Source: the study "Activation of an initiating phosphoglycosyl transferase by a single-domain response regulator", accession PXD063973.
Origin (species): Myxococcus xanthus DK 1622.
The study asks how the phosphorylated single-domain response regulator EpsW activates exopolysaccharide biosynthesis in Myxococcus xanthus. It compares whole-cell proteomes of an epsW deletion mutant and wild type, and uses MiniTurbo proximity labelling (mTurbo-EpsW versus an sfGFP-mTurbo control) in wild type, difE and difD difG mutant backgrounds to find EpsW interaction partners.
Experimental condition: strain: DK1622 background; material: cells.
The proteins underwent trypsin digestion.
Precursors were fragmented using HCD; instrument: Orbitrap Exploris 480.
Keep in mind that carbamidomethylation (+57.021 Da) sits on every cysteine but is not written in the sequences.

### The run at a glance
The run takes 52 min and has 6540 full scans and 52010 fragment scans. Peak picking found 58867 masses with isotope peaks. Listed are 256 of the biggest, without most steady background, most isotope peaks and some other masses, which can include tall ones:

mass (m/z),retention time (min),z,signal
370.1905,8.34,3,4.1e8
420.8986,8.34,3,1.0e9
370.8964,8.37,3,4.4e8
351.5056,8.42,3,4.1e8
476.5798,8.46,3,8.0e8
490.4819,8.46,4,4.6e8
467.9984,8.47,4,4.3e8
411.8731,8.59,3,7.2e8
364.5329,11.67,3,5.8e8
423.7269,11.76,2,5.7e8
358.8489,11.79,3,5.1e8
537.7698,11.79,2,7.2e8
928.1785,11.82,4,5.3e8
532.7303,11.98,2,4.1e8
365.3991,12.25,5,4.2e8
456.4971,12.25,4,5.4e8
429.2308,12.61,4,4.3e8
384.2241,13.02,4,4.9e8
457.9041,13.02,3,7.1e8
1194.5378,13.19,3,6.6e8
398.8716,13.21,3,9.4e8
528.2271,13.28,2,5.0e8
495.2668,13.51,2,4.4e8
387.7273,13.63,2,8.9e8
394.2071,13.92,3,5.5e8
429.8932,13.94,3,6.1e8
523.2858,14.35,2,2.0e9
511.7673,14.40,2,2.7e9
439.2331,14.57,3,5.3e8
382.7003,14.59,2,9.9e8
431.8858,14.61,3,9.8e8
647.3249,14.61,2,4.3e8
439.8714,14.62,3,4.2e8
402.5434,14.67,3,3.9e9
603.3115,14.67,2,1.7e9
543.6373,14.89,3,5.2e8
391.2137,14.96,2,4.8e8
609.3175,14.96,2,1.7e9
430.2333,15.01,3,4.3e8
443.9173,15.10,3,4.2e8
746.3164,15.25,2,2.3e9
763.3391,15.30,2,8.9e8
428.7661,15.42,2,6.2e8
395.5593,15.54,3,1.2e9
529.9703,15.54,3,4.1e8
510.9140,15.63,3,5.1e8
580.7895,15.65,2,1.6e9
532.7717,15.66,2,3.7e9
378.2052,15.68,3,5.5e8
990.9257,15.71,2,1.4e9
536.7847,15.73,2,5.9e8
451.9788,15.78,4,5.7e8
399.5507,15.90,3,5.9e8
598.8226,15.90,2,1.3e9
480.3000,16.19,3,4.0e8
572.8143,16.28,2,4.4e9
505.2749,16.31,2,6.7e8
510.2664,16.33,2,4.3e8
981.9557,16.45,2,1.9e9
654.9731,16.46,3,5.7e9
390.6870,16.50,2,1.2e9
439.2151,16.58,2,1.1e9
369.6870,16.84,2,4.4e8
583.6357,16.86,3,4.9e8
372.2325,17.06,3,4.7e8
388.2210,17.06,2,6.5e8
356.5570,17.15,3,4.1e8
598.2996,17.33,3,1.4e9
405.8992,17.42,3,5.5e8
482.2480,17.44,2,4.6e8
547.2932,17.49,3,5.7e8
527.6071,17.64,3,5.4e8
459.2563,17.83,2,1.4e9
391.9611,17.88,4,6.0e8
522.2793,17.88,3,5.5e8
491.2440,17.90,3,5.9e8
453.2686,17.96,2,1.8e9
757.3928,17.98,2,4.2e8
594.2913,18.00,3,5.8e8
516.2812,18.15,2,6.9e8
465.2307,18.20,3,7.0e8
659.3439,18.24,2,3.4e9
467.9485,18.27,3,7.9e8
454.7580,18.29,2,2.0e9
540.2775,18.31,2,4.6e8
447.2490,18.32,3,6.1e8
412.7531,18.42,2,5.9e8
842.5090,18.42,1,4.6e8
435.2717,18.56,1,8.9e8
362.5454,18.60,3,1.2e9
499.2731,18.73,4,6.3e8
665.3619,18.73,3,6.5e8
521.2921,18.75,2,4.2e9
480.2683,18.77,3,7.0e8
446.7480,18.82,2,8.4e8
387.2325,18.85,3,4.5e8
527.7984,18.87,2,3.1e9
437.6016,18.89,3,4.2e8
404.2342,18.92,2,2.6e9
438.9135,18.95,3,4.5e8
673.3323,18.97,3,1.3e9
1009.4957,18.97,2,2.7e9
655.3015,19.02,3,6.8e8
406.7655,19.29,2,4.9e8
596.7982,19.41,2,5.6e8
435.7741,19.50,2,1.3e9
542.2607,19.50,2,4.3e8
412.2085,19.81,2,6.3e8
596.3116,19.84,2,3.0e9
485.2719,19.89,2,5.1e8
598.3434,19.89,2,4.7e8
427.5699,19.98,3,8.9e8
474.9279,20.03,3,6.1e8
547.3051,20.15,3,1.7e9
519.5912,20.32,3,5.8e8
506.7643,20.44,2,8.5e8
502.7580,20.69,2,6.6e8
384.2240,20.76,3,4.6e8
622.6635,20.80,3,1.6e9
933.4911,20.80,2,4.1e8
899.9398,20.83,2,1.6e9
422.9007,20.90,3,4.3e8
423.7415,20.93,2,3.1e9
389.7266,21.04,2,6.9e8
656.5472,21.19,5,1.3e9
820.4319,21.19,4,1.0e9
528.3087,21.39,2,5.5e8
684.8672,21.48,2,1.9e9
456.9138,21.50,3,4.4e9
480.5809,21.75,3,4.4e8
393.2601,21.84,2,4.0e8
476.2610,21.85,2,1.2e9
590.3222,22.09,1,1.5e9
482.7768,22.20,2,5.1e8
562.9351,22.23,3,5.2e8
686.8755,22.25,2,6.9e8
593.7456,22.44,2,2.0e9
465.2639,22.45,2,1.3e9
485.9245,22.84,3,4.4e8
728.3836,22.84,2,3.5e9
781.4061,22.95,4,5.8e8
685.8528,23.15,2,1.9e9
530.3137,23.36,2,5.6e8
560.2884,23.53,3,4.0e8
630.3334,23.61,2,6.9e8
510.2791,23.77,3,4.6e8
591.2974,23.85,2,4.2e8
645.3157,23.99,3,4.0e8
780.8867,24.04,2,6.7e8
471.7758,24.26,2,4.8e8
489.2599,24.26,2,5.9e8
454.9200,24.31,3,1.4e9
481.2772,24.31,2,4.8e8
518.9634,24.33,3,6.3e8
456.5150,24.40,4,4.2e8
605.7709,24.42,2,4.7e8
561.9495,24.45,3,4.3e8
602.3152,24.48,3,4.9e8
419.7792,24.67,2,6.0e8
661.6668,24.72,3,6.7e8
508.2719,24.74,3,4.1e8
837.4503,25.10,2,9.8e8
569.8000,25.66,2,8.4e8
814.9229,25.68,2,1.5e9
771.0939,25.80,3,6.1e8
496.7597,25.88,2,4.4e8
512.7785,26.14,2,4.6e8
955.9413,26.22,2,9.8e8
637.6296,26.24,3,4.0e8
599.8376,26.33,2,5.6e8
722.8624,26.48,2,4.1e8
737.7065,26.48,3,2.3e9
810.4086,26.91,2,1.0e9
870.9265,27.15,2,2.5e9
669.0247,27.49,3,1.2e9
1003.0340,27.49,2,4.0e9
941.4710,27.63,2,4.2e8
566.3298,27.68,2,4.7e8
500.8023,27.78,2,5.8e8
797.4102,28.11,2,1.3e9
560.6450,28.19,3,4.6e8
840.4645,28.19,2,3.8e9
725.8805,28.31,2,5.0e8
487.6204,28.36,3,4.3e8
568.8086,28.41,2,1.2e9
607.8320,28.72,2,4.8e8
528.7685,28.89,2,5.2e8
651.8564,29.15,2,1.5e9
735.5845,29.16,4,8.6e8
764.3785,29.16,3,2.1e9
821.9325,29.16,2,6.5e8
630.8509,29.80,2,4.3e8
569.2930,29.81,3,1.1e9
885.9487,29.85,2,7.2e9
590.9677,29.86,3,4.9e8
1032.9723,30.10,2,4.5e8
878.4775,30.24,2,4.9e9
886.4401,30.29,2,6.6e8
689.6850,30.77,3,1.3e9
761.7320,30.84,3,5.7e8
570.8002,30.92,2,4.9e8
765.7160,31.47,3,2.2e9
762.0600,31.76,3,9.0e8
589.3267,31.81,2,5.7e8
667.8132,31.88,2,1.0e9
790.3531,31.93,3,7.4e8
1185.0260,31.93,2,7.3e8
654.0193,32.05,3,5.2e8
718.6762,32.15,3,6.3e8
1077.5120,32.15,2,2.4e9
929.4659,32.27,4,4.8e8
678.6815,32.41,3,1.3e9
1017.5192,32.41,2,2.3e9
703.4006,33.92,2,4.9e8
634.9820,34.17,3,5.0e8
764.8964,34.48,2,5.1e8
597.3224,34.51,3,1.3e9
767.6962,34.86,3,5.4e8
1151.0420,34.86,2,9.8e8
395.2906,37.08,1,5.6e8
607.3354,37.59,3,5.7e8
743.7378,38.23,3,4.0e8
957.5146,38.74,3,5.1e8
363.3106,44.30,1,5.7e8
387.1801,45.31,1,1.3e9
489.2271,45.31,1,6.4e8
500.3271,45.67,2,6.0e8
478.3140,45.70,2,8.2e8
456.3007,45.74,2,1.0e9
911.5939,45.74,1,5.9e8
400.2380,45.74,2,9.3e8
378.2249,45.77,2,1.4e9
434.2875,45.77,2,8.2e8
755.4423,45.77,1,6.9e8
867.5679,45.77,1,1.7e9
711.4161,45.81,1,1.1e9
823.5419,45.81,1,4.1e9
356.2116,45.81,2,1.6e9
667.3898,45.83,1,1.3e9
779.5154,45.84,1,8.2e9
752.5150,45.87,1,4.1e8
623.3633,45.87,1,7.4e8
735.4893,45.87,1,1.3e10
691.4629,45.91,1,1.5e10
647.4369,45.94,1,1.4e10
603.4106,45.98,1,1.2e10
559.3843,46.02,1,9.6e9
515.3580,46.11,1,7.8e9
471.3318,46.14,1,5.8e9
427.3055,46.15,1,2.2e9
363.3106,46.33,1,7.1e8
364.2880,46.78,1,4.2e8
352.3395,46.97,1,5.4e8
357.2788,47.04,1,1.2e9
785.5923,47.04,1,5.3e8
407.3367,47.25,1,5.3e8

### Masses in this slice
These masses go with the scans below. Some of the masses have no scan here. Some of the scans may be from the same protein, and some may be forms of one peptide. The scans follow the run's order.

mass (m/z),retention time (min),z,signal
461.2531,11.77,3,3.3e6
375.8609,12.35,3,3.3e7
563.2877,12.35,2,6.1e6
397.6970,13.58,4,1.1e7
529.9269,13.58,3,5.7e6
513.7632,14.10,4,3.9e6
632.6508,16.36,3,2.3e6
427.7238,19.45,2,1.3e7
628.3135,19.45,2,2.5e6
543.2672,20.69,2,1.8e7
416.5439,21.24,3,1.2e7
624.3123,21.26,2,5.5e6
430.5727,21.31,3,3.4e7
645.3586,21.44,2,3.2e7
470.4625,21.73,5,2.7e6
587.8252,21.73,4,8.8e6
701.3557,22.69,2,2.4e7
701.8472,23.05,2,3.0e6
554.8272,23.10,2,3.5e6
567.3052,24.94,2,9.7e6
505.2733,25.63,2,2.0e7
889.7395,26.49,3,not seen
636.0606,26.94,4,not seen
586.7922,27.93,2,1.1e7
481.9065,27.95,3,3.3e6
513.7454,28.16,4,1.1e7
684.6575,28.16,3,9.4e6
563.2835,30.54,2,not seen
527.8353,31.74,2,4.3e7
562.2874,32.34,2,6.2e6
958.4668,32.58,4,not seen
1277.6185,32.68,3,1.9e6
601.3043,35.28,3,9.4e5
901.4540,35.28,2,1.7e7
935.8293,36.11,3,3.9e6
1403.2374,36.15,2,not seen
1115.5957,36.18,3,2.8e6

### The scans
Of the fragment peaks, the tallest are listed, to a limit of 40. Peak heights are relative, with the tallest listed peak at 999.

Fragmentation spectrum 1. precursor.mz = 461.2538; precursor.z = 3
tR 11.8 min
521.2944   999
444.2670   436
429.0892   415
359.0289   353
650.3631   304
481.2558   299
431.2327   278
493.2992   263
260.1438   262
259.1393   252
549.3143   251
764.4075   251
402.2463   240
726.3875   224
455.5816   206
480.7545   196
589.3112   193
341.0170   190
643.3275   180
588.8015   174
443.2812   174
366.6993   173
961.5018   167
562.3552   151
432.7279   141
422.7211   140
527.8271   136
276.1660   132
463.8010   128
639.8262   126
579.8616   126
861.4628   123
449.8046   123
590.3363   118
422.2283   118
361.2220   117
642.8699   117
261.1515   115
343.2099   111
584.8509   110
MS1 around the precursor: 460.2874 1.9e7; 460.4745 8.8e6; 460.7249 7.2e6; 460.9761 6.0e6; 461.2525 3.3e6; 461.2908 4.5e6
Fragment assignments:
261.1515  b4++
366.6993  b6++
402.2463  y4
422.2283  y8-H2O++
422.7211  y8-NH3++
431.2327  y8++
455.5816  p-NH3+++
493.2992  a4
521.2944  b4
549.3143  y5
650.3631  y6
764.4075  y7
861.4628  y8
Interpretation: RQVHPNTFGVAR (90%)

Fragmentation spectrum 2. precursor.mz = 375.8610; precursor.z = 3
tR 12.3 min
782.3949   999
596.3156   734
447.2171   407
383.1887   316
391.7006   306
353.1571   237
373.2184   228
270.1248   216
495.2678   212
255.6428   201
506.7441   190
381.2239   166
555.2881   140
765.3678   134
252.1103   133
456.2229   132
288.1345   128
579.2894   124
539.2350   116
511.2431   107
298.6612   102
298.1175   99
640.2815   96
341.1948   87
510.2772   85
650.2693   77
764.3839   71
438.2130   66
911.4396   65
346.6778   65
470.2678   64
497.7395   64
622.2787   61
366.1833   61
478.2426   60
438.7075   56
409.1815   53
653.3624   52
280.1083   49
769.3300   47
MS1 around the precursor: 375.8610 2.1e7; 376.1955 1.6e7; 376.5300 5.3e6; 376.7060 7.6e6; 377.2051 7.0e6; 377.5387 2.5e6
Fragment assignments:
252.1103  int. NH
270.1248  int. WT-H2O
288.1345  int. WT
298.6612  y5++
353.1571  int. TNH
381.2239  y3
383.1887  y6-NH3++
391.7006  y6++
447.2171  y7-H2O++
456.2229  y7++
478.2426  y4-NH3
495.2678  y4
497.7395  y8-H2O++
506.7441  y8++
539.2350  int. WTNH
579.2894  y5-NH3
596.3156  y5
764.3839  y6-H2O
765.3678  y6-NH3
782.3949  y6
911.4396  y7
Interpretation: LTEWTNHPK (99%)

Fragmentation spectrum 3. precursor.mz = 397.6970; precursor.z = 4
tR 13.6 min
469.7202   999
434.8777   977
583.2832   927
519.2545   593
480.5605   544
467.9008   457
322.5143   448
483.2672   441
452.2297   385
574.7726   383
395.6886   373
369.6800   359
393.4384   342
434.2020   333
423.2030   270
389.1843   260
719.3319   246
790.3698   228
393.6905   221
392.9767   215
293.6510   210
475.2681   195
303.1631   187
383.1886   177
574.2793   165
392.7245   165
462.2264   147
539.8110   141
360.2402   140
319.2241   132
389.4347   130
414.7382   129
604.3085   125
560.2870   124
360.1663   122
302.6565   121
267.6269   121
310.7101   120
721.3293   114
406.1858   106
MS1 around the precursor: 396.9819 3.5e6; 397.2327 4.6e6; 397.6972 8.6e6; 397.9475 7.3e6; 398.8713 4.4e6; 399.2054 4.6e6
Fragment assignments:
267.6269  b4-NH3++
369.6800  y5++
393.4384  p-NH3++++
393.6905  p-NH3++++ 13C
434.2020  y6++
434.8777  y10+++
467.9008  y11+++
469.7202  y7++
519.2545  y8++
574.2793  y9-H2O++
574.7726  y9-NH3++
583.2832  y9++
721.3293  y5-NH3
Interpretation: WVHQVAEYDRER (99%)

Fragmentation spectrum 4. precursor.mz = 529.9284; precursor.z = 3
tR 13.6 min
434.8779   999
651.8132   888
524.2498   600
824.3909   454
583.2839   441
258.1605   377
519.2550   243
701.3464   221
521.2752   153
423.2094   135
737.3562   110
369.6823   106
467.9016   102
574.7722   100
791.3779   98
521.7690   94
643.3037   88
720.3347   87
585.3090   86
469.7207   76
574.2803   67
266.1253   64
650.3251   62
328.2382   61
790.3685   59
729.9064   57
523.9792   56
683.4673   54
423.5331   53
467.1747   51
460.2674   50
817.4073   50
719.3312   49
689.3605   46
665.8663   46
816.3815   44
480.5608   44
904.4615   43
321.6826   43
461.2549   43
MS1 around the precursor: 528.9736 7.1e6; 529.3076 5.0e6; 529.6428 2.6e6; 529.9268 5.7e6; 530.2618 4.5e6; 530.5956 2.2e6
The same neutral mass as scan 3, at another charge and at about the same time. The peaks in common include that scan's y5++, y7++, y8++, y9++, y10+++ and y11+++.
Fragment assignments:
258.1605  a2
266.1253  int. HQ
369.6823  y5++
423.2094  b3
434.8779  y10+++
460.2674  y3
467.9016  y11+++
469.7207  y7++
519.2550  y8++
524.2498  p-NH3+++
574.2803  y9-H2O++
574.7722  y9-NH3++
583.2839  y9++
643.3037  y10-NH3++
651.8132  y10++
701.3464  y11++
Interpretation: WVHQVAEYDRER (99%)

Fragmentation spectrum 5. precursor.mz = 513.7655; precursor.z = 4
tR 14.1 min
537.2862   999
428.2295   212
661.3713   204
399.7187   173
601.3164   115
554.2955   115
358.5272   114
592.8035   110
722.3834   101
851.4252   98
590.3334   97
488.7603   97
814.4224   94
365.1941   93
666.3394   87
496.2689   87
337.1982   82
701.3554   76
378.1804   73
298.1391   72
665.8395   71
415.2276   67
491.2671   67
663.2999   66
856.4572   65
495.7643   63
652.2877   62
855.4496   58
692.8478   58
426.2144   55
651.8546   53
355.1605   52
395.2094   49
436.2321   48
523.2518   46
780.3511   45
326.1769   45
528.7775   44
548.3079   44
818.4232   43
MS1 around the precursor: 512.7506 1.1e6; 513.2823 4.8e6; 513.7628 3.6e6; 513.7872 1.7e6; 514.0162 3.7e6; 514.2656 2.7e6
Fragment assignments:
298.1391  int. PEA
326.1769  b7++
355.1605  int. EQP
358.5272  y8+++
415.2276  y6++
426.2144  b9++
488.7603  y7++
523.2518  int. PAEQP
528.7775  y8-NH3++
537.2862  y8++
548.3079  y4-NH3
554.2955  b6
592.8035  y9-NH3++
601.3164  y9++
665.8395  y10++
666.3394  y10++ 13C
692.8478  y11-NH3++
701.3554  y11++
722.3834  b8
851.4252  b9
Interpretation: AKPEAGPAEQPFTYPHRR (90%)
Probable co-eluting peptide: GLGHAVLCAK, charge 2, m/z 513.28; its peaks: b4 365.1941, y3 378.1804, b5 436.2321, y4 491.2671, y5 590.3334, y6 661.3713, y8 855.4496

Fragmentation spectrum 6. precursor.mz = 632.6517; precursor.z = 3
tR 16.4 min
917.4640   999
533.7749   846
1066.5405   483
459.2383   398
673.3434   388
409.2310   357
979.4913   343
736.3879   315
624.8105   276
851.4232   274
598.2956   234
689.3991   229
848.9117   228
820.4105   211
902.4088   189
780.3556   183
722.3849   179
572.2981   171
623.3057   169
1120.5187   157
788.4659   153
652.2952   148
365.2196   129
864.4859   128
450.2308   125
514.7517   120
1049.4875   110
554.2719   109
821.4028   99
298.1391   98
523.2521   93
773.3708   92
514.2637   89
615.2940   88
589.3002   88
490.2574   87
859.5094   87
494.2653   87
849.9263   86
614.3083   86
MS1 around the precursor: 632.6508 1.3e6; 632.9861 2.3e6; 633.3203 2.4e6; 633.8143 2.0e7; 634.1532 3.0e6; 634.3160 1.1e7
Compared with scan 5, this peptide measures about 156.10 Da lighter. The peaks in common include scan 5's b8 and b9. Moved by the same mass, divided by the ion's charge: that scan's y8++ to 459.2383 (y7++ here), y11++ to 623.3057 (y10++ here).
Fragment assignments:
298.1391  int. PEA
409.2310  y3
450.2308  y7-H2O++
459.2383  y7++
514.2637  y8-H2O++
514.7517  y8-NH3++
523.2521  int. PAEQP
572.2981  y4
614.3083  y10-H2O++
623.3057  y10++
673.3434  y5
722.3849  b8
820.4105  y6
848.9117  y15++
851.4232  b9
917.4640  y7
979.4913  b10
Interpretation: AKPEAGPAEQPFTYPHR (99%)

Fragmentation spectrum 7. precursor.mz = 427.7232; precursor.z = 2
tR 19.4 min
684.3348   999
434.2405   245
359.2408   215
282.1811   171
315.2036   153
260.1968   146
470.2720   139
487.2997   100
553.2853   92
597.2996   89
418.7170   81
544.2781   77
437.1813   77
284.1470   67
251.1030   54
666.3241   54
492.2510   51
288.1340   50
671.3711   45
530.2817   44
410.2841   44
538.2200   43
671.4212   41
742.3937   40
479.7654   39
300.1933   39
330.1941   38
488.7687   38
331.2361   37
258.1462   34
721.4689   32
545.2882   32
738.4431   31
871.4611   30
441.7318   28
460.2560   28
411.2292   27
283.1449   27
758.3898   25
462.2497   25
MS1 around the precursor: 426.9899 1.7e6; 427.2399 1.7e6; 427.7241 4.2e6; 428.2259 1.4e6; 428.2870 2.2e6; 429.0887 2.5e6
Fragment assignments:
251.1030  int. SY
258.1462  b3
288.1340  int. WT
418.7170  p-H2O++
434.2405  y3
437.1813  int. SYW
597.2996  y4
666.3241  y5-H2O
684.3348  y5
Interpretation: GISYWTK (40%)

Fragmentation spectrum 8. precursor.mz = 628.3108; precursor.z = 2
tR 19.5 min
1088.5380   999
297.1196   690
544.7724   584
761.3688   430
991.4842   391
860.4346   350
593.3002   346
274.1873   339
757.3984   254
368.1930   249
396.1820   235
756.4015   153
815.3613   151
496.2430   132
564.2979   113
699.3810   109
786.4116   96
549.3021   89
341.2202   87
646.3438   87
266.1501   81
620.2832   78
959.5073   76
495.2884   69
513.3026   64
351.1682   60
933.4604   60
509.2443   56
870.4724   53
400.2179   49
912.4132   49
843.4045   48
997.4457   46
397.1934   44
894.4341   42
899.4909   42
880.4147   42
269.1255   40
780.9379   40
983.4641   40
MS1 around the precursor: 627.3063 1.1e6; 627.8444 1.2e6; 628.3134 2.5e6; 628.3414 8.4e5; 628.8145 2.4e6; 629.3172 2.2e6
Fragment assignments:
269.1255  a3
297.1196  b3
368.1930  a4
396.1820  b4
646.3438  y5
761.3688  y6
843.4045  y7-NH3
860.4346  y7
959.5073  y8
Interpretation: [-17.0265]-QGQVVDEEQLK (90%)
Probable co-eluting peptide: APPPFTEQDVR, charge 2, m/z 628.82; its peaks: b3 266.1501, y2 274.1873, y7 894.4341, y8 991.4842, y9 1088.5380

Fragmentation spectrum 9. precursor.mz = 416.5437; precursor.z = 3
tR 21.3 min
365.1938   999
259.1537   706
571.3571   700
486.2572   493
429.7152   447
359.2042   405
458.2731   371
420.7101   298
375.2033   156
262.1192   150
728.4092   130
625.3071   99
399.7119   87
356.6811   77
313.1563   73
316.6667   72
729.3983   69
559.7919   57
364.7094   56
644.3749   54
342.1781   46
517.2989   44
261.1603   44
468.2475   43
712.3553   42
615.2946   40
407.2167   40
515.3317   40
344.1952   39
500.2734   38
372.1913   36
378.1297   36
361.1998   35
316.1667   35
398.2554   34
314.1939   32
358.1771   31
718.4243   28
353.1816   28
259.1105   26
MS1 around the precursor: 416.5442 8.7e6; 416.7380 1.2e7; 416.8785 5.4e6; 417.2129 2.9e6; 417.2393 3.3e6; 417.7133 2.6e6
Fragment assignments:
259.1105  b2-H2O
259.1537  y3++
261.1603  int. FI
314.1939  y2-NH3
316.6667  y4++
356.6811  y5-NH3++
365.1938  y5++
372.1913  b3-H2O
420.7101  y6-H2O++
429.7152  y6++
486.2572  y7++
500.2734  y3-NH3
517.2989  y3
559.7919  y8++
615.2946  y4-NH3
712.3553  y5-NH3
Interpretation: EFIEPDWRR (99%)
Probable co-eluting peptide: NFLVPSR, charge 2, m/z 416.74; its peaks: b2 262.1192, y3 359.2042, b3 375.2033, y4 458.2731, y5 571.3571, y6 718.4243

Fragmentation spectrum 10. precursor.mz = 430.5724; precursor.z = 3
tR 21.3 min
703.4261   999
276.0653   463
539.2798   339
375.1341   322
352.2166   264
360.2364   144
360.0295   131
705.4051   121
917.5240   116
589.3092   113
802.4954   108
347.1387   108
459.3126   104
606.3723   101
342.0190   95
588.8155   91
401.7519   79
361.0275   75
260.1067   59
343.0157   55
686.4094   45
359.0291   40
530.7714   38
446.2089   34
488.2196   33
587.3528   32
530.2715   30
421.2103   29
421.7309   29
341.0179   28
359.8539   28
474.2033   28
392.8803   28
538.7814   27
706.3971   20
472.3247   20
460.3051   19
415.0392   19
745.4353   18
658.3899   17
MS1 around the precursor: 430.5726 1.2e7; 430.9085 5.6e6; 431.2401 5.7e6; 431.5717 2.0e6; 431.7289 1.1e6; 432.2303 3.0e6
Fragment assignments:
260.1067  int. VC
276.0653  int. CD
352.2166  y6++
359.8539  y9+++
360.2364  y3
375.1341  int. VCD
392.8803  y10+++
401.7519  y7++
474.2033  int. VCDV
488.2196  b4
530.2715  y9-H2O++
530.7714  y9-NH3++
539.2798  y9++
588.8155  y10++
606.3723  y5
703.4261  y6
802.4954  y7
917.5240  y8
Interpretation: IVCDVPFVGKR (99%)

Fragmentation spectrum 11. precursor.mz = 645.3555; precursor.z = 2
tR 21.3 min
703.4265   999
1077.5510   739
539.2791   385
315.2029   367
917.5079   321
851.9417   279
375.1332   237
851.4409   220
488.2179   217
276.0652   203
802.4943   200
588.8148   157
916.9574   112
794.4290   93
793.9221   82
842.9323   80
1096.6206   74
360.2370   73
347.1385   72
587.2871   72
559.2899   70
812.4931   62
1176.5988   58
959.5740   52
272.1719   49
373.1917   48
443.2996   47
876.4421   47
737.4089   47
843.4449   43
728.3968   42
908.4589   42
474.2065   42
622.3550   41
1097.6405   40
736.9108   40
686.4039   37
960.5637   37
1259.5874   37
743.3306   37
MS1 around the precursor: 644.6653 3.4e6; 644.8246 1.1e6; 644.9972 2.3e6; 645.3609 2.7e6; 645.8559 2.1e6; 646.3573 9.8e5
The same neutral mass as scan 10, at another charge and at about the same time. Shared peaks include scan 10's b4, y3, y6, y7, y9++ and y10++.
Fragment assignments:
276.0652  int. CD
360.2370  y3
373.1917  b3
375.1332  int. VCD
488.2179  b4
539.2791  y9++
559.2899  a5
587.2871  b5
588.8148  y10++
686.4039  y6-NH3
703.4265  y6
802.4943  y7
1077.5510  y9
Interpretation: IVCDVPFVGKR (99%)

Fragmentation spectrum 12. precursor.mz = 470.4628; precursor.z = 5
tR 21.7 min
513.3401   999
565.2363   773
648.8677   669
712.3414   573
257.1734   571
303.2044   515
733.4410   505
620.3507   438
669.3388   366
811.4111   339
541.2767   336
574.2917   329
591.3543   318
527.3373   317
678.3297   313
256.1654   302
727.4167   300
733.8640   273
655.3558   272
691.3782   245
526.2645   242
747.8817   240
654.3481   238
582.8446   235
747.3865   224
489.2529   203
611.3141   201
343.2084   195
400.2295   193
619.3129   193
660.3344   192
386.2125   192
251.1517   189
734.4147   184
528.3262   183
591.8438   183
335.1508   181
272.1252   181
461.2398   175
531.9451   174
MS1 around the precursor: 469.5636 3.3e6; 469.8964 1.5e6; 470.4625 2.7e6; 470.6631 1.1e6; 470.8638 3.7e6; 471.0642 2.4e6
Fragment assignments:
257.1734  y5++
272.1252  b3
303.2044  y3
513.3401  y5
541.2767  b15+++
655.3558  y18+++
747.3865  b14++
747.8817  b14++ 13C
811.4111  b15++
Interpretation: GVDLALHTHVNHAQQLTPLVGK (90%)

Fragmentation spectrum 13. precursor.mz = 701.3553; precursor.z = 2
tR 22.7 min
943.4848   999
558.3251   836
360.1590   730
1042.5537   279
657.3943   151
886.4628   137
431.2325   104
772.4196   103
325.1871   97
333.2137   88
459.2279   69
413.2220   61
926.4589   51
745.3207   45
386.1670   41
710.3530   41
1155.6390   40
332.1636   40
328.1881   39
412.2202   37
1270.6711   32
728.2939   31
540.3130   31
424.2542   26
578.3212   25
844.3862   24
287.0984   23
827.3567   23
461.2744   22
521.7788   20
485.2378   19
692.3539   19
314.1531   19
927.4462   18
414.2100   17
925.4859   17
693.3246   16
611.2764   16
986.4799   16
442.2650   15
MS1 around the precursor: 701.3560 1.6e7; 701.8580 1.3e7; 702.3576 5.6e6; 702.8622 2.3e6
Fragment assignments:
287.0984  int. GND
325.1871  int. VPQ
328.1881  int. DLV
332.1636  a3
333.2137  y3
360.1590  b3
386.1670  int. VGND
412.2202  int. PQVS
424.2542  int. VPQV
431.2325  a4
459.2279  b4
461.2744  y4
521.7788  y10++
540.3130  y5-H2O
558.3251  y5
578.3212  y11++
657.3943  y6
692.3539  p-H2O++
728.2939  b7-NH3
745.3207  b7
772.4196  y7
827.3567  b8-NH3
844.3862  b8
886.4628  y8
926.4589  y9-NH3
943.4848  y9
1042.5537  y10
1155.6390  y11
1270.6711  y12
Interpretation: MDLVGNDVPQVSK (99%)

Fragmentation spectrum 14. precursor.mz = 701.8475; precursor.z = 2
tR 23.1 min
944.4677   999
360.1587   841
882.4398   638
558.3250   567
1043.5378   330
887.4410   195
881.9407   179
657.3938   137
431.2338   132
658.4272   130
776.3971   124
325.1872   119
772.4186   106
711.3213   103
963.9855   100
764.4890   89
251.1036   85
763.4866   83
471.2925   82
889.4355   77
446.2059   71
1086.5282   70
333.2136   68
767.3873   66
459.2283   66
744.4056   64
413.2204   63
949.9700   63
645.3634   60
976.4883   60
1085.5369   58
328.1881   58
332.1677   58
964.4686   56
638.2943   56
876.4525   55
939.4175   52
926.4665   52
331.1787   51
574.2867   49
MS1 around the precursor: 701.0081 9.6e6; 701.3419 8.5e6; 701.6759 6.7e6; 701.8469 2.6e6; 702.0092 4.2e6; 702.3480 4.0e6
Compared with scan 13, the neutral mass is about 0.98 Da heavier. Shared peaks include that scan's b3, b4, y3, y5, y6 and y7. Moved by the same mass: that scan's y8 to 887.4410, y9 to 944.4677, y10 to 1043.5378.
Fragment assignments:
325.1872  int. VPQ
328.1881  int. DLV
332.1677  a3
333.2136  y3
360.1587  b3
431.2338  a4
459.2283  b4
558.3250  y5
657.3938  y6
772.4186  y7
887.4410  y8
926.4665  y9-H2O
944.4677  y9
1043.5378  y10
Interpretation: MDLVGN[+0.9840]DVPQVSK (99%)

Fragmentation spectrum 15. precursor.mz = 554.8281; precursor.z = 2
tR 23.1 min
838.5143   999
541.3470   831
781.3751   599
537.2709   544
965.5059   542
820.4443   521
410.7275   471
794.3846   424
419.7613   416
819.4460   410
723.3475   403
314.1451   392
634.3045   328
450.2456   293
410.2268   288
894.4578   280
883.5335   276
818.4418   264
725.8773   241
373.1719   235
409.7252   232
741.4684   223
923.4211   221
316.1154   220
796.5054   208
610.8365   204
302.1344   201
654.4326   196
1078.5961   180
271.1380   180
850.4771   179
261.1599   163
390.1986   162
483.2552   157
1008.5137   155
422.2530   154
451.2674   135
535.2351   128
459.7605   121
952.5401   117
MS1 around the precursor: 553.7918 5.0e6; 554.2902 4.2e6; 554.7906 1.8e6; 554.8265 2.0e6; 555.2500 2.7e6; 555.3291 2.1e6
Fragment assignments:
271.1380  b3
419.7613  y8++
541.3470  y5
654.4326  y6
741.4684  y7
818.4418  b9-NH3
838.5143  y8
952.5401  y9
Interpretation: GVNPSLPAVVR (99%)

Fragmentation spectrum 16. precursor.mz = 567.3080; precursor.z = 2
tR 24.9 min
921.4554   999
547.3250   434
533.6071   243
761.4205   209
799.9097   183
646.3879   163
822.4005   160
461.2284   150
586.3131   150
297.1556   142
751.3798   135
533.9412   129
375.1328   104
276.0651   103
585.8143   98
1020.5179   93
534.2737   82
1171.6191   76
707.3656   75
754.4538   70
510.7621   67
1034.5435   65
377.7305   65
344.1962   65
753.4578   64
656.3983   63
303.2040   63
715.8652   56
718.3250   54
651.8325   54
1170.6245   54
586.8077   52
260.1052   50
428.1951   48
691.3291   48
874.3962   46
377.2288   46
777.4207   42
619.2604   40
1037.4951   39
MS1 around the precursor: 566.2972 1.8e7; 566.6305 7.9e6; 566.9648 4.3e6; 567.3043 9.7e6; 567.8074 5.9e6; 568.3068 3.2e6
Against scan 10, this peptide measures about 156.09 Da lighter. Shifted by that mass, divided by the ion's charge: that scan's y6 to 547.3250 (y5 here), y7 to 646.3879 (y6 here), y8 to 761.4205 (y7 here), y9++ to 461.2284 (y8++ here), y10++ to 510.7621 (y9++ here).
Fragment assignments:
260.1052  int. VC
276.0651  int. CD
303.2040  y3
344.1962  int. VPF
375.1328  int. VCD
461.2284  y8++
510.7621  y9++
547.3250  y5
646.3879  y6
761.4205  y7
921.4554  y8
1020.5179  y9
Interpretation: IVCDVPFVGK (90%)

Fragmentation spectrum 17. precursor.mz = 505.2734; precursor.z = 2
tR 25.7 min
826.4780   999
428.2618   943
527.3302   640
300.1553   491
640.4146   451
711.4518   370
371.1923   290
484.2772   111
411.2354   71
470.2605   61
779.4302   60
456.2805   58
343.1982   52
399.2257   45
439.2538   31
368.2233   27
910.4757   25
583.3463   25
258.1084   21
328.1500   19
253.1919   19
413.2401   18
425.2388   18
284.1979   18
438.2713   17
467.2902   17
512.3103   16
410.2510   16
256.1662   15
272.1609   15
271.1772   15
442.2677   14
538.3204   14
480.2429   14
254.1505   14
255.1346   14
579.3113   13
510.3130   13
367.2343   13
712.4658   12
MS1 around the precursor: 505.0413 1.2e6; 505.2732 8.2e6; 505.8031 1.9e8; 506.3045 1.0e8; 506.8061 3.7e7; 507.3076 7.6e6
Fragment assignments:
480.2429  y4
579.3113  y5
779.4302  y7
910.4757  y8
Interpretation: VMSIVFGEK (90%)
Probable co-eluting peptide: ALDALVPVGR, charge 2, m/z 505.80; its peaks: b3 300.1553, b4 371.1923, y4 428.2618, b5 484.2772, y5 527.3302, b6 583.3463, y6 640.4146, y7 711.4518, y8 826.4780

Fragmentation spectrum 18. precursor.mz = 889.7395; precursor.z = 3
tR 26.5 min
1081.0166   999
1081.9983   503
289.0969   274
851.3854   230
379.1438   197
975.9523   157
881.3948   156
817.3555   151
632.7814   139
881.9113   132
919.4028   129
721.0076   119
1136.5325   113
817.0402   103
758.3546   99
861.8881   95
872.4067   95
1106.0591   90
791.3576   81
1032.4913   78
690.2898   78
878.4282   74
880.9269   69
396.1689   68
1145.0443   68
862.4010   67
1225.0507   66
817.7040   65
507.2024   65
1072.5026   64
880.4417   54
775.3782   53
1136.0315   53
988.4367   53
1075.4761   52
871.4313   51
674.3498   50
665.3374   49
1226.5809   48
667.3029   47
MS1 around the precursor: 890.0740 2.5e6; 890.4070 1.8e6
Fragment assignments:
289.0969  int. CQ
379.1438  b3
507.2024  b4
817.0402  y20+++
851.3854  y7
861.8881  y14++
919.4028  y15++
975.9523  y16++
988.4367  y8
1032.4913  y17++
1072.5026  y18-NH3++
1075.4761  y9
1081.0166  y18++
1136.0315  y19-H2O++
1136.5325  y19-NH3++
1145.0443  y19++
1225.0507  y20++
Interpretation: AFCQPIIDQFDKESHPFNCSAR (90%)

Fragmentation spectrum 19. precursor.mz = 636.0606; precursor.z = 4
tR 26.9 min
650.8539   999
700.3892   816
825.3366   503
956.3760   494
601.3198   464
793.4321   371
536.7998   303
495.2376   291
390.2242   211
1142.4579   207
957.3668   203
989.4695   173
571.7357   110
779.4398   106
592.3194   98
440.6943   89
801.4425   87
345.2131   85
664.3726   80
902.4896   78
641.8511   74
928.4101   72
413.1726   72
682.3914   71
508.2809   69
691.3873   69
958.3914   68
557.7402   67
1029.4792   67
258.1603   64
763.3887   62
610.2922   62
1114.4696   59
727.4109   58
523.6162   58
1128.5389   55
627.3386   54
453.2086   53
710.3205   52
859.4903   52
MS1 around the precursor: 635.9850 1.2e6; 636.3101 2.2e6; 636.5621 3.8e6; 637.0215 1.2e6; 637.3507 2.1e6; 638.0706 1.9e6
Fragment assignments:
345.2131  y3
413.1726  b7++
453.2086  b4
508.2809  y4
536.7998  y9++
571.7357  b9++
592.3194  y10-H2O++
601.3198  y10++
641.8511  y11-H2O++
650.8539  y11++
664.3726  y5
691.3873  y12-H2O++
700.3892  y12++
710.3205  b6
793.4321  y13++
801.4425  y6
825.3366  b7
902.4896  y7
956.3760  b8
1114.4696  a9
1142.4579  b9
Interpretation: DSLHEQDMWVVEGLTHRYPTK (99%)

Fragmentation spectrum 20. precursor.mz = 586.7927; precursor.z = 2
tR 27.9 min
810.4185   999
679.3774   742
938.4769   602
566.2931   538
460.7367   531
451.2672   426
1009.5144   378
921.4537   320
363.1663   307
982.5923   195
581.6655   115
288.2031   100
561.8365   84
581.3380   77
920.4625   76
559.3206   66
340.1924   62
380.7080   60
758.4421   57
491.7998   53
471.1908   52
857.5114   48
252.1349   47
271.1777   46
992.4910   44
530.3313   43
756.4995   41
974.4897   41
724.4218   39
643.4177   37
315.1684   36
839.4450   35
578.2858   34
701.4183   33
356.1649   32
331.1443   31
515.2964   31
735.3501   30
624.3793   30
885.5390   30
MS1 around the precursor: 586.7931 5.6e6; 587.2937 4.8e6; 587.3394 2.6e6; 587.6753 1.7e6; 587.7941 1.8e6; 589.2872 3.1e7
Fragment assignments:
271.1777  y2-NH3
288.2031  y2
331.1443  int. AQM
340.1924  y5++
363.1663  b3
451.2672  y3
460.7367  y7-H2O++
566.2931  y4
679.3774  y5
810.4185  y6
920.4625  y7-H2O
921.4537  y7-NH3
938.4769  y7
992.4910  y8-NH3
1009.5144  y8
Interpretation: YAQMLDYLR (99%)
Probable co-eluting peptide: QALAEHKPELLELLR, charge 3, m/z 587.34; its peaks: y4 530.3313, y5 643.4177, y6 756.4995, y7 885.5390, y8 982.5923

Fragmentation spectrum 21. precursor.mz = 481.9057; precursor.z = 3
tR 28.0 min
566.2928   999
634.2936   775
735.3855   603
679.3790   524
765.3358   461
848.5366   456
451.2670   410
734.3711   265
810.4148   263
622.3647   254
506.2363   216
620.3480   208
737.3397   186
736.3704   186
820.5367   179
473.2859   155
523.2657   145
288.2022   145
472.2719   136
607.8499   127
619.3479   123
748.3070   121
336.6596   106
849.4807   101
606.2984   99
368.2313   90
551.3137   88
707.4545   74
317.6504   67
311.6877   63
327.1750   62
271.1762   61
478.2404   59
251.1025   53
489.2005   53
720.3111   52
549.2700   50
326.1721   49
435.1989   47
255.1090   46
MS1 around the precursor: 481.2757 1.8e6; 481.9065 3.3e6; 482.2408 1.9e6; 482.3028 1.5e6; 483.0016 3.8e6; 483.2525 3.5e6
Relative to scan 20, the neutral mass is about 271.12 Da heavier. Shared peaks include scan 20's y2, y3, y4, y5 and y6. Shifted by that mass: scan 20's b3 to 634.2936 (b5 here).
Fragment assignments:
255.1090  b2-NH3
271.1762  y2-NH3
288.2022  y2
317.6504  b5++
435.1989  b3
451.2670  y3
478.2404  a4
506.2363  b4
549.2700  y4-NH3
566.2928  y4
606.2984  a5
634.2936  b5
679.3790  y5
737.3397  a6
748.3070  b6-NH3
765.3358  b6
810.4148  y6
Interpretation: DRYAQMLDYLR (99%)

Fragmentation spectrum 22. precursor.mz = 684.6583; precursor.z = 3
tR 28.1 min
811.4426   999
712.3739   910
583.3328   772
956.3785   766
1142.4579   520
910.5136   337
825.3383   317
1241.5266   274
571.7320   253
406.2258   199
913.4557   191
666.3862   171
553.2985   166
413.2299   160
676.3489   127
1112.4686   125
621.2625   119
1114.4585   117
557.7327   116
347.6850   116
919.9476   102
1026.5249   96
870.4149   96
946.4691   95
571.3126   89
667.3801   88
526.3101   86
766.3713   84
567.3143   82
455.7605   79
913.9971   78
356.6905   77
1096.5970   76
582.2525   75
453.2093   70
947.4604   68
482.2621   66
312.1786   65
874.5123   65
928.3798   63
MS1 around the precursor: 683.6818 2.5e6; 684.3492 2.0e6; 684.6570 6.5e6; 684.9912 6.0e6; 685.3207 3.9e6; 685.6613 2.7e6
Compared with scan 19, the neutral mass is about 489.26 Da lighter. Recurring here: that scan's b4, b7, b8, b9 and b9++. Shifted by that mass, divided by the ion's charge: scan 19's y6 to 312.1786 (y2 here), y7 to 413.2299 (y3 here), y10++ to 356.6905 (y6++ here), y11++ to 406.2258 (y7++ here), y12++ to 455.7605 (y8++ here).
Fragment assignments:
312.1786  y2
347.6850  y6-H2O++
356.6905  y6++
406.2258  y7++
413.2299  y3
453.2093  b4
455.7605  y8++
526.3101  y4
571.7320  b9++
582.2525  b5
583.3328  y5
621.2625  b10++
712.3739  y6
811.4426  y7
825.3383  b7
910.5136  y8
928.3798  a8
956.3785  b8
1096.5970  y9
1114.4585  a9
1142.4579  b9
1241.5266  b10
Interpretation: DSLHEQDMWVVEGLTHR (99%)

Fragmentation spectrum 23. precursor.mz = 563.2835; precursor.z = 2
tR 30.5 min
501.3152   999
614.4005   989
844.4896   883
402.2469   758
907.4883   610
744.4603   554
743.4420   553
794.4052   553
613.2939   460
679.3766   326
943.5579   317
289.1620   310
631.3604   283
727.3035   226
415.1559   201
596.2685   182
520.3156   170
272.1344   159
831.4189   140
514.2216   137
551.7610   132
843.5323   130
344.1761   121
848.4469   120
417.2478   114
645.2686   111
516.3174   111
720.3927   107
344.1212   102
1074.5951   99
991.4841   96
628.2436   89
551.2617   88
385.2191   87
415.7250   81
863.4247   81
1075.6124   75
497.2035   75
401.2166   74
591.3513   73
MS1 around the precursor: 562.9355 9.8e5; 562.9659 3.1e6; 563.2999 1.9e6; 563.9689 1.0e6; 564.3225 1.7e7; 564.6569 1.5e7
Fragment assignments:
417.2478  y3
516.3174  y4
679.3766  y5
794.4052  y6
907.4883  y7
Interpretation: SMLDYVLER (99%)
Probable co-eluting peptide: VVNDNAMVTELVLNR, charge 3, m/z 562.97; its peaks: y2 289.1620, y3 402.2469, y4 501.3152, b6 613.2939, y5 614.4005, y6 743.4420, y7 844.4896, y8 943.5579, y9 1074.5951

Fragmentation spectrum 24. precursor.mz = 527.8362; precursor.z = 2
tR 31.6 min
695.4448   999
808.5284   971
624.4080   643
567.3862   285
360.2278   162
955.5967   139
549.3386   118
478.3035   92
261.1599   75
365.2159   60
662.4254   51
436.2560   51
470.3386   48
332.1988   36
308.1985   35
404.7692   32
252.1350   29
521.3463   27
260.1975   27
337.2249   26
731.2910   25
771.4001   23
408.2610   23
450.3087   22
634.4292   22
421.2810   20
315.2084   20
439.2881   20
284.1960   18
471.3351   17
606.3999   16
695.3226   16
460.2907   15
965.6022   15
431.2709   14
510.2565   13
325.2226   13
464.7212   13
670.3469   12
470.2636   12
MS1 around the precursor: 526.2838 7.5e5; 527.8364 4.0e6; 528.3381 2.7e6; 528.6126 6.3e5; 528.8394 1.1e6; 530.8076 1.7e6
Fragment assignments:
252.1350  int. GPP
260.1975  y2
261.1599  int. FL
284.1960  y5++
308.1985  int. PPL
332.1988  int. FLA
360.2278  b3
365.2159  int. GPPL
404.7692  y8++
421.2810  int. PPLL
431.2709  b4
470.3386  y4
478.3035  y9++
567.3862  y5
624.4080  y6
695.4448  y7
808.5284  y8
955.5967  y9
Interpretation: VFLAGPPLLK (99%)

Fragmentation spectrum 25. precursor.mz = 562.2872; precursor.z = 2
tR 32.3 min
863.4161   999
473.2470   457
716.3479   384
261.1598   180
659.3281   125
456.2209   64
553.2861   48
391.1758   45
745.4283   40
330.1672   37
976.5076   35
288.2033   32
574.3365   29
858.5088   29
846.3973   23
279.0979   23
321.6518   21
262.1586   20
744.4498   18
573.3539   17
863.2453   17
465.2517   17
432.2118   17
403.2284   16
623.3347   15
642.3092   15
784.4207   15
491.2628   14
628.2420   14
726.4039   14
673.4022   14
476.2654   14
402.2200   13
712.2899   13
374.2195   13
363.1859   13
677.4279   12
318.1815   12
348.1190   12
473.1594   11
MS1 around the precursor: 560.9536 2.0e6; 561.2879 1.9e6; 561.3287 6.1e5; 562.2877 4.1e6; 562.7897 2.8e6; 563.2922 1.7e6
Fragment assignments:
261.1598  b2
318.1815  int. IFG
321.6518  y5-NH3++
330.1672  y5++
391.1758  int. FGW
432.2118  y7++
456.2209  y4-NH3
465.2517  b4
473.2470  y4
553.2861  p-H2O++
659.3281  y5
716.3479  y6
846.3973  y7-NH3
863.4161  y7
976.5076  y8
Interpretation: FIFGWPNSR (99%)

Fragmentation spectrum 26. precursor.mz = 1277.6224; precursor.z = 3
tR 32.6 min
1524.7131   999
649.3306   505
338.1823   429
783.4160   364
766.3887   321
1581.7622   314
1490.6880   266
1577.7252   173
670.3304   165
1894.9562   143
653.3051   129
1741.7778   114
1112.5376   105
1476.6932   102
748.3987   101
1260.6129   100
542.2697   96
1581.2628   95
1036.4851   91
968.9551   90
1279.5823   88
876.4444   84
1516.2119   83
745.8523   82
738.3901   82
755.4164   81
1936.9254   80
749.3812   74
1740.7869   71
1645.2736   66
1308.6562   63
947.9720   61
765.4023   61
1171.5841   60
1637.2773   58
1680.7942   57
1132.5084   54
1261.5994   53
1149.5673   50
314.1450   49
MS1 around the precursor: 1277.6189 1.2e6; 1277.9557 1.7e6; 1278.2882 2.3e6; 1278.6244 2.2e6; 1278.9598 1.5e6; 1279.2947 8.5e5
Fragment assignments:
314.1450  int. NAQ
338.1823  y2
542.2697  b5
649.3306  y5
653.3051  b6-NH3
670.3304  b6
745.8523  y13++
748.3987  y6
755.4164  a7
765.4023  b7-H2O
766.3887  b7-NH3
783.4160  b7
876.4444  y8
947.9720  b17++
968.9551  y17++
1036.4851  y9
1149.5673  y10
1260.6129  y11-H2O
1261.5994  y11-NH3
1490.6880  y13
1516.2119  y27-NH3++
1524.7131  y27++
1577.7252  y14
1581.2628  y28++
1581.7622  y28++ 13C
1645.2736  y29++
1680.7942  y30++
1740.7869  y15
1741.7778  y15 13C
1894.9562  b17
1936.9254  y17
Interpretation: LGWNAQLPPTERPAYAEPVYSPDELCGAVPVDYR (90%)

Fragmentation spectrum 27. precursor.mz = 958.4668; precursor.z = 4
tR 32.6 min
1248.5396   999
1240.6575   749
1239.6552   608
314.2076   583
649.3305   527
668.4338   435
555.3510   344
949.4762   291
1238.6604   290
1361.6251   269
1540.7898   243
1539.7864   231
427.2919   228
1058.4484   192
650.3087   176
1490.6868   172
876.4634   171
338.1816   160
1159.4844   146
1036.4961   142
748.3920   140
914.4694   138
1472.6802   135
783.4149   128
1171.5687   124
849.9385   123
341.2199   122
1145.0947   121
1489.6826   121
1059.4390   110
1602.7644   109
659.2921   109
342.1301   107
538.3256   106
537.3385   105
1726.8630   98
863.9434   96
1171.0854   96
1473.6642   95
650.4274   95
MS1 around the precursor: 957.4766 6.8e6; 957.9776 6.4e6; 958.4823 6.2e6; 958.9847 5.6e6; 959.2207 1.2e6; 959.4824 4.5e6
Same neutral mass as scan 26, at another charge and at about the same time. Recurring here: scan 26's b7, y2, y5, y6, y8, y9 and y13.
Fragment assignments:
338.1816  y2
649.3305  y5
748.3920  y6
783.4149  b7
876.4634  y8
1036.4961  y9
1171.0854  b21++
1472.6802  y13-H2O
1473.6642  y13-NH3
1490.6868  y13
Interpretation: LGWNAQLPPTERPAYAEPVYSPDELCGAVPVDYR (60%)

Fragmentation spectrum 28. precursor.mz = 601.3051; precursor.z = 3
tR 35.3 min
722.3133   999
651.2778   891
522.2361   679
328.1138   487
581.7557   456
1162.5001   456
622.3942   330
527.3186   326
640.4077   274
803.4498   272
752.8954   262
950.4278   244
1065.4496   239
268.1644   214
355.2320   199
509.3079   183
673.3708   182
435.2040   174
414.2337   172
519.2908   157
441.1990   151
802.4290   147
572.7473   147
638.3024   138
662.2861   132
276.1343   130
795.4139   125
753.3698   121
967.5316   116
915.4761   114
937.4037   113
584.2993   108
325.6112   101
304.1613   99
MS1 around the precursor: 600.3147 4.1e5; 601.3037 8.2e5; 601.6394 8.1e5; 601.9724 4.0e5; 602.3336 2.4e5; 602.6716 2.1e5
Fragment assignments:
268.1644  b3-H2O
304.1613  y2
328.1138  int. PDD
355.2320  int. LGAL
414.2337  b5
435.2040  y3
441.1990  int. LPDD
509.3079  b6-H2O
522.2361  y4
527.3186  b6
572.7473  y10-H2O++
581.7557  y10++
622.3942  b7-H2O
638.3024  y11++
640.4077  b7
651.2778  y5
722.3133  y6
950.4278  y8
1065.4496  y9
1162.5001  y10
Interpretation: ATLGALLPDDLAESMER (99%)

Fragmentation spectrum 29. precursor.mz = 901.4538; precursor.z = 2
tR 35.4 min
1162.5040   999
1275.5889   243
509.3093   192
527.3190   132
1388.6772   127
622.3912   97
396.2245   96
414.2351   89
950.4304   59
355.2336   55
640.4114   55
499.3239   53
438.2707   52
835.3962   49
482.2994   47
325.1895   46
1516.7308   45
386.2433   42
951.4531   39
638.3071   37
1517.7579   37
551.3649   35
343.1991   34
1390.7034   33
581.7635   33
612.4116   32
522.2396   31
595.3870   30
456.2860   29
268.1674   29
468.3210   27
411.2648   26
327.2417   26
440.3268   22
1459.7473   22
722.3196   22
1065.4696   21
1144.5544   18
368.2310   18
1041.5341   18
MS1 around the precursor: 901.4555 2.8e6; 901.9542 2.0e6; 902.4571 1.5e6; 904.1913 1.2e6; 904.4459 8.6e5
The same neutral mass as scan 28, in a different charge state and at about the same time. Shared peaks include scan 28's b7, y4, y6, y8, y9, y10, y10++ and y11++.
Fragment assignments:
268.1674  b3-H2O
325.1895  b4-H2O
343.1991  b4
355.2336  int. LGAL
386.2433  a5
396.2245  b5-H2O
414.2351  b5
499.3239  a6
509.3093  b6-H2O
522.2396  y4
527.3190  b6
581.7635  y10++
612.4116  a7
622.3912  b7-H2O
638.3071  y11++
640.4114  b7
722.3196  y6
835.3962  y7
950.4304  y8
1065.4696  y9
1162.5040  y10
1275.5889  y11
1388.6772  y12
1516.7308  y14
Interpretation: ATLGALLPDDLAESMER (99%)

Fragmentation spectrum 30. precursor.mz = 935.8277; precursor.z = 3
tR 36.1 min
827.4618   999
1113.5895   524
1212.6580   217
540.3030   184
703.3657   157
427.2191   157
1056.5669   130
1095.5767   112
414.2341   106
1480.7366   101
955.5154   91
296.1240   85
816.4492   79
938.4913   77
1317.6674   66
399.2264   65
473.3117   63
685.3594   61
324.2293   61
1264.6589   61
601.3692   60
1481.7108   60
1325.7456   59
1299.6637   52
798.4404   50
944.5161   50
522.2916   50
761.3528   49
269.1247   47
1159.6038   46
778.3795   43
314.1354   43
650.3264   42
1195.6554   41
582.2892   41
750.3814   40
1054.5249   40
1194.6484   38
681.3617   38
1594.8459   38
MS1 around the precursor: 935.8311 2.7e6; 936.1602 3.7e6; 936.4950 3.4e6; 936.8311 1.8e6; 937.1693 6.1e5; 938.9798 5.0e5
Fragment assignments:
296.1240  b3-H2O
314.1354  b3
324.2293  int. PIL
399.2264  a4
414.2341  y8++
427.2191  b4
473.3117  y5
522.2916  b5-H2O
540.3030  b5
582.2892  int. PEQGGI
601.3692  y6
685.3594  b6-H2O
703.3657  b6
798.4404  b7-H2O
816.4492  b7
827.4618  y8
938.4913  y9-NH3
944.5161  b8
955.5154  y9
1056.5669  y10
1095.5767  y11-H2O
1113.5895  y11
1159.6038  b10
1194.6484  y12-H2O
1195.6554  y12-H2O 13C
1212.6580  y12
1299.6637  b12-H2O
1317.6674  b12
1325.7456  y13
1480.7366  b13
Interpretation: DTPILYLQNTTGYLVGTQPEQGGIVK (99%)

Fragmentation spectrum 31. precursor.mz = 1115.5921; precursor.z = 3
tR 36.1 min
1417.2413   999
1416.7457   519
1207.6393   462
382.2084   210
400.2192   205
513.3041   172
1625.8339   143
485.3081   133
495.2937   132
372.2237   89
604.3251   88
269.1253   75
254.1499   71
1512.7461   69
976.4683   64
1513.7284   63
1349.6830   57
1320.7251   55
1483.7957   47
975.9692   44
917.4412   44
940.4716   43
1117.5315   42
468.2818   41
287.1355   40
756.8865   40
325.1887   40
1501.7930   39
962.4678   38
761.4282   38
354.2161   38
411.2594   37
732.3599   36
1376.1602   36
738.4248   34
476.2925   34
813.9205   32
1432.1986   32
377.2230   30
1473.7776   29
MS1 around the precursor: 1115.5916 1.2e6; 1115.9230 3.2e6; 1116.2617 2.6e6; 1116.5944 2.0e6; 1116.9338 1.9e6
Fragment assignments:
254.1499  b3-H2O
287.1355  int. SAAG
325.1887  b4-H2O
372.2237  a5
377.2230  y3
382.2084  b5-H2O
400.2192  b5
476.2925  y4
485.3081  a6
495.2937  b6-H2O
513.3041  b6
604.3251  y11++
738.4248  b8
940.4716  y8
1207.6393  y11
1320.7251  y12
1416.7457  y28++
1417.2413  y28++ 13C
1483.7957  y13
1501.7930  y30++
Interpretation: LSAAGIPQVTVVHGSSTAGGAYLPGLSDYVVMVK (90%)

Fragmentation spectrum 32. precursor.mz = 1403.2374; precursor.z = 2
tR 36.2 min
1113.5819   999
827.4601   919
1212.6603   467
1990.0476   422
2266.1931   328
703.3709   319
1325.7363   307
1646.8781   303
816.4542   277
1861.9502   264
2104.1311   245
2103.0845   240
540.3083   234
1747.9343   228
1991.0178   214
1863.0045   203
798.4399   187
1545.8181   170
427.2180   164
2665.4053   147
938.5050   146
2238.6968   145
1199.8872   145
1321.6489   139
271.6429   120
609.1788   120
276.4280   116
The same neutral mass as scan 30, in a different charge state and at about the same time. Shared peaks include scan 30's b4, b5, b6, b7, y8, y11, y12 and y13.
Fragment assignments:
427.2180  b4
540.3083  b5
703.3709  b6
798.4399  b7-H2O
816.4542  b7
827.4601  y8
938.5050  y9-NH3
1113.5819  y11
1212.6603  y12
1325.7363  y13
1545.8181  y15
1646.8781  y16
1747.9343  y17
1861.9502  y18
1990.0476  y19
2103.0845  y20
2266.1931  y21
Interpretation: DTPILYLQNTTGYLVGTQPEQGGIVK (90%)

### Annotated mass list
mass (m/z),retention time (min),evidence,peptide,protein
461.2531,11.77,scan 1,RQVHPNTFGVAR,accB
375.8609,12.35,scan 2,LTEWTNHPK,"L-lysine 2,3-aminomutase (Q1D3A8)"
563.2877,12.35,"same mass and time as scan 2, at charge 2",LTEWTNHPK,"L-lysine 2,3-aminomutase (Q1D3A8)"
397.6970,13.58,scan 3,WVHQVAEYDRER,"L-lysine 2,3-aminomutase (Q1D3A8)"
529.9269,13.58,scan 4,WVHQVAEYDRER,"L-lysine 2,3-aminomutase (Q1D3A8)"
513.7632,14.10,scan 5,AKPEAGPAEQPFTYPHRR,"L-lysine 2,3-aminomutase (Q1D3A8)"
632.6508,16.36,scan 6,AKPEAGPAEQPFTYPHR,"L-lysine 2,3-aminomutase (Q1D3A8)"
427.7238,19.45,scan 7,GISYWTK (only a guess),"L-lysine 2,3-aminomutase (Q1D3A8), if the peptide is right"
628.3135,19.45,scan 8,[-17.0265]-QGQVVDEEQLK,accB
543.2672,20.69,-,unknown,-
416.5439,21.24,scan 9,EFIEPDWRR,"L-lysine 2,3-aminomutase (Q1D3A8)"
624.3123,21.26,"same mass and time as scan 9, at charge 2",EFIEPDWRR,"L-lysine 2,3-aminomutase (Q1D3A8)"
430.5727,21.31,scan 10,IVCDVPFVGKR,"L-lysine 2,3-aminomutase (Q1D3A8)"
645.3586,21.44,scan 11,IVCDVPFVGKR,"L-lysine 2,3-aminomutase (Q1D3A8)"
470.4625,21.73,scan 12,GVDLALHTHVNHAQQLTPLVGK,"L-lysine 2,3-aminomutase (Q1D3A8)"
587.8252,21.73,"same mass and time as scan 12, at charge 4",GVDLALHTHVNHAQQLTPLVGK,"L-lysine 2,3-aminomutase (Q1D3A8)"
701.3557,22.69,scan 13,MDLVGNDVPQVSK,"L-lysine 2,3-aminomutase (Q1D3A8)"
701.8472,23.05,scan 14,MDLVGN[+0.9840]DVPQVSK,"L-lysine 2,3-aminomutase (Q1D3A8)"
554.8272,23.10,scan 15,GVNPSLPAVVR,Potassium efflux system family protein (Q1DA42)
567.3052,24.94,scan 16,IVCDVPFVGK,"L-lysine 2,3-aminomutase (Q1D3A8)"
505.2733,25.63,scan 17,VMSIVFGEK,accB
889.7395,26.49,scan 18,AFCQPIIDQFDKESHPFNCSAR,accB
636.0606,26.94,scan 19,DSLHEQDMWVVEGLTHRYPTK,"L-lysine 2,3-aminomutase (Q1D3A8)"
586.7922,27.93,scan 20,YAQMLDYLR,"L-lysine 2,3-aminomutase (Q1D3A8)"
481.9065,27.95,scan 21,DRYAQMLDYLR,"L-lysine 2,3-aminomutase (Q1D3A8)"
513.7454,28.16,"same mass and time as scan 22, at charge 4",DSLHEQDMWVVEGLTHR,"L-lysine 2,3-aminomutase (Q1D3A8)"
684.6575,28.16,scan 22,DSLHEQDMWVVEGLTHR,"L-lysine 2,3-aminomutase (Q1D3A8)"
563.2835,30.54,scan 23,SMLDYVLER,Potassium efflux system family protein (Q1DA42)
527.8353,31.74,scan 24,VFLAGPPLLK,accB
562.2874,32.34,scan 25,FIFGWPNSR,accB
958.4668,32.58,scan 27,LGWNAQLPPTERPAYAEPVYSPDELCGAVPVDYR (uncertain),"accB, if the peptide is right"
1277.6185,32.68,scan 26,LGWNAQLPPTERPAYAEPVYSPDELCGAVPVDYR,accB
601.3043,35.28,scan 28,ATLGALLPDDLAESMER,"L-lysine 2,3-aminomutase (Q1D3A8)"
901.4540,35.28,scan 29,ATLGALLPDDLAESMER,"L-lysine 2,3-aminomutase (Q1D3A8)"
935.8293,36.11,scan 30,DTPILYLQNTTGYLVGTQPEQGGIVK,accB
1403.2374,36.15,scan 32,DTPILYLQNTTGYLVGTQPEQGGIVK,accB
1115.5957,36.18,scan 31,LSAAGIPQVTVVHGSSTAGGAYLPGLSDYVVMVK,accB

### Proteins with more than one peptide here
- Scans 1, 8, 17, 18, 24, 25, 26, 30, 31 and 32: 9 peptides of Acetyl-CoA carboxylase carboxyltransferase (accB, Q1DG59). These scans cover residues 172-205, 210-219, 265-298, 367-392, 433-441, 453-461, 465-497 and 526-537 of its 538 residues. Scan 27 may belong here too.
- Scans 2, 3, 4, 5, 6, 9, 10, 11, 12, 13, 14, 16, 19, 20, 21, 22, 28 and 29: 14 peptides of L-lysine 2,3-aminomutase (MXAN_4699, Q1D3A8). These scans cover residues 8-34, 65-81, 123-131, 135-155, 174-186, 195-205, 278-299 and 385-407 of its 456 residues. Scan 7 may belong here too.
- Scans 15 and 23: 2 peptides of Potassium efflux system family protein (MXAN_2260, Q1DA42). These scans cover residues 518-528 and 556-564 of its 583 residues.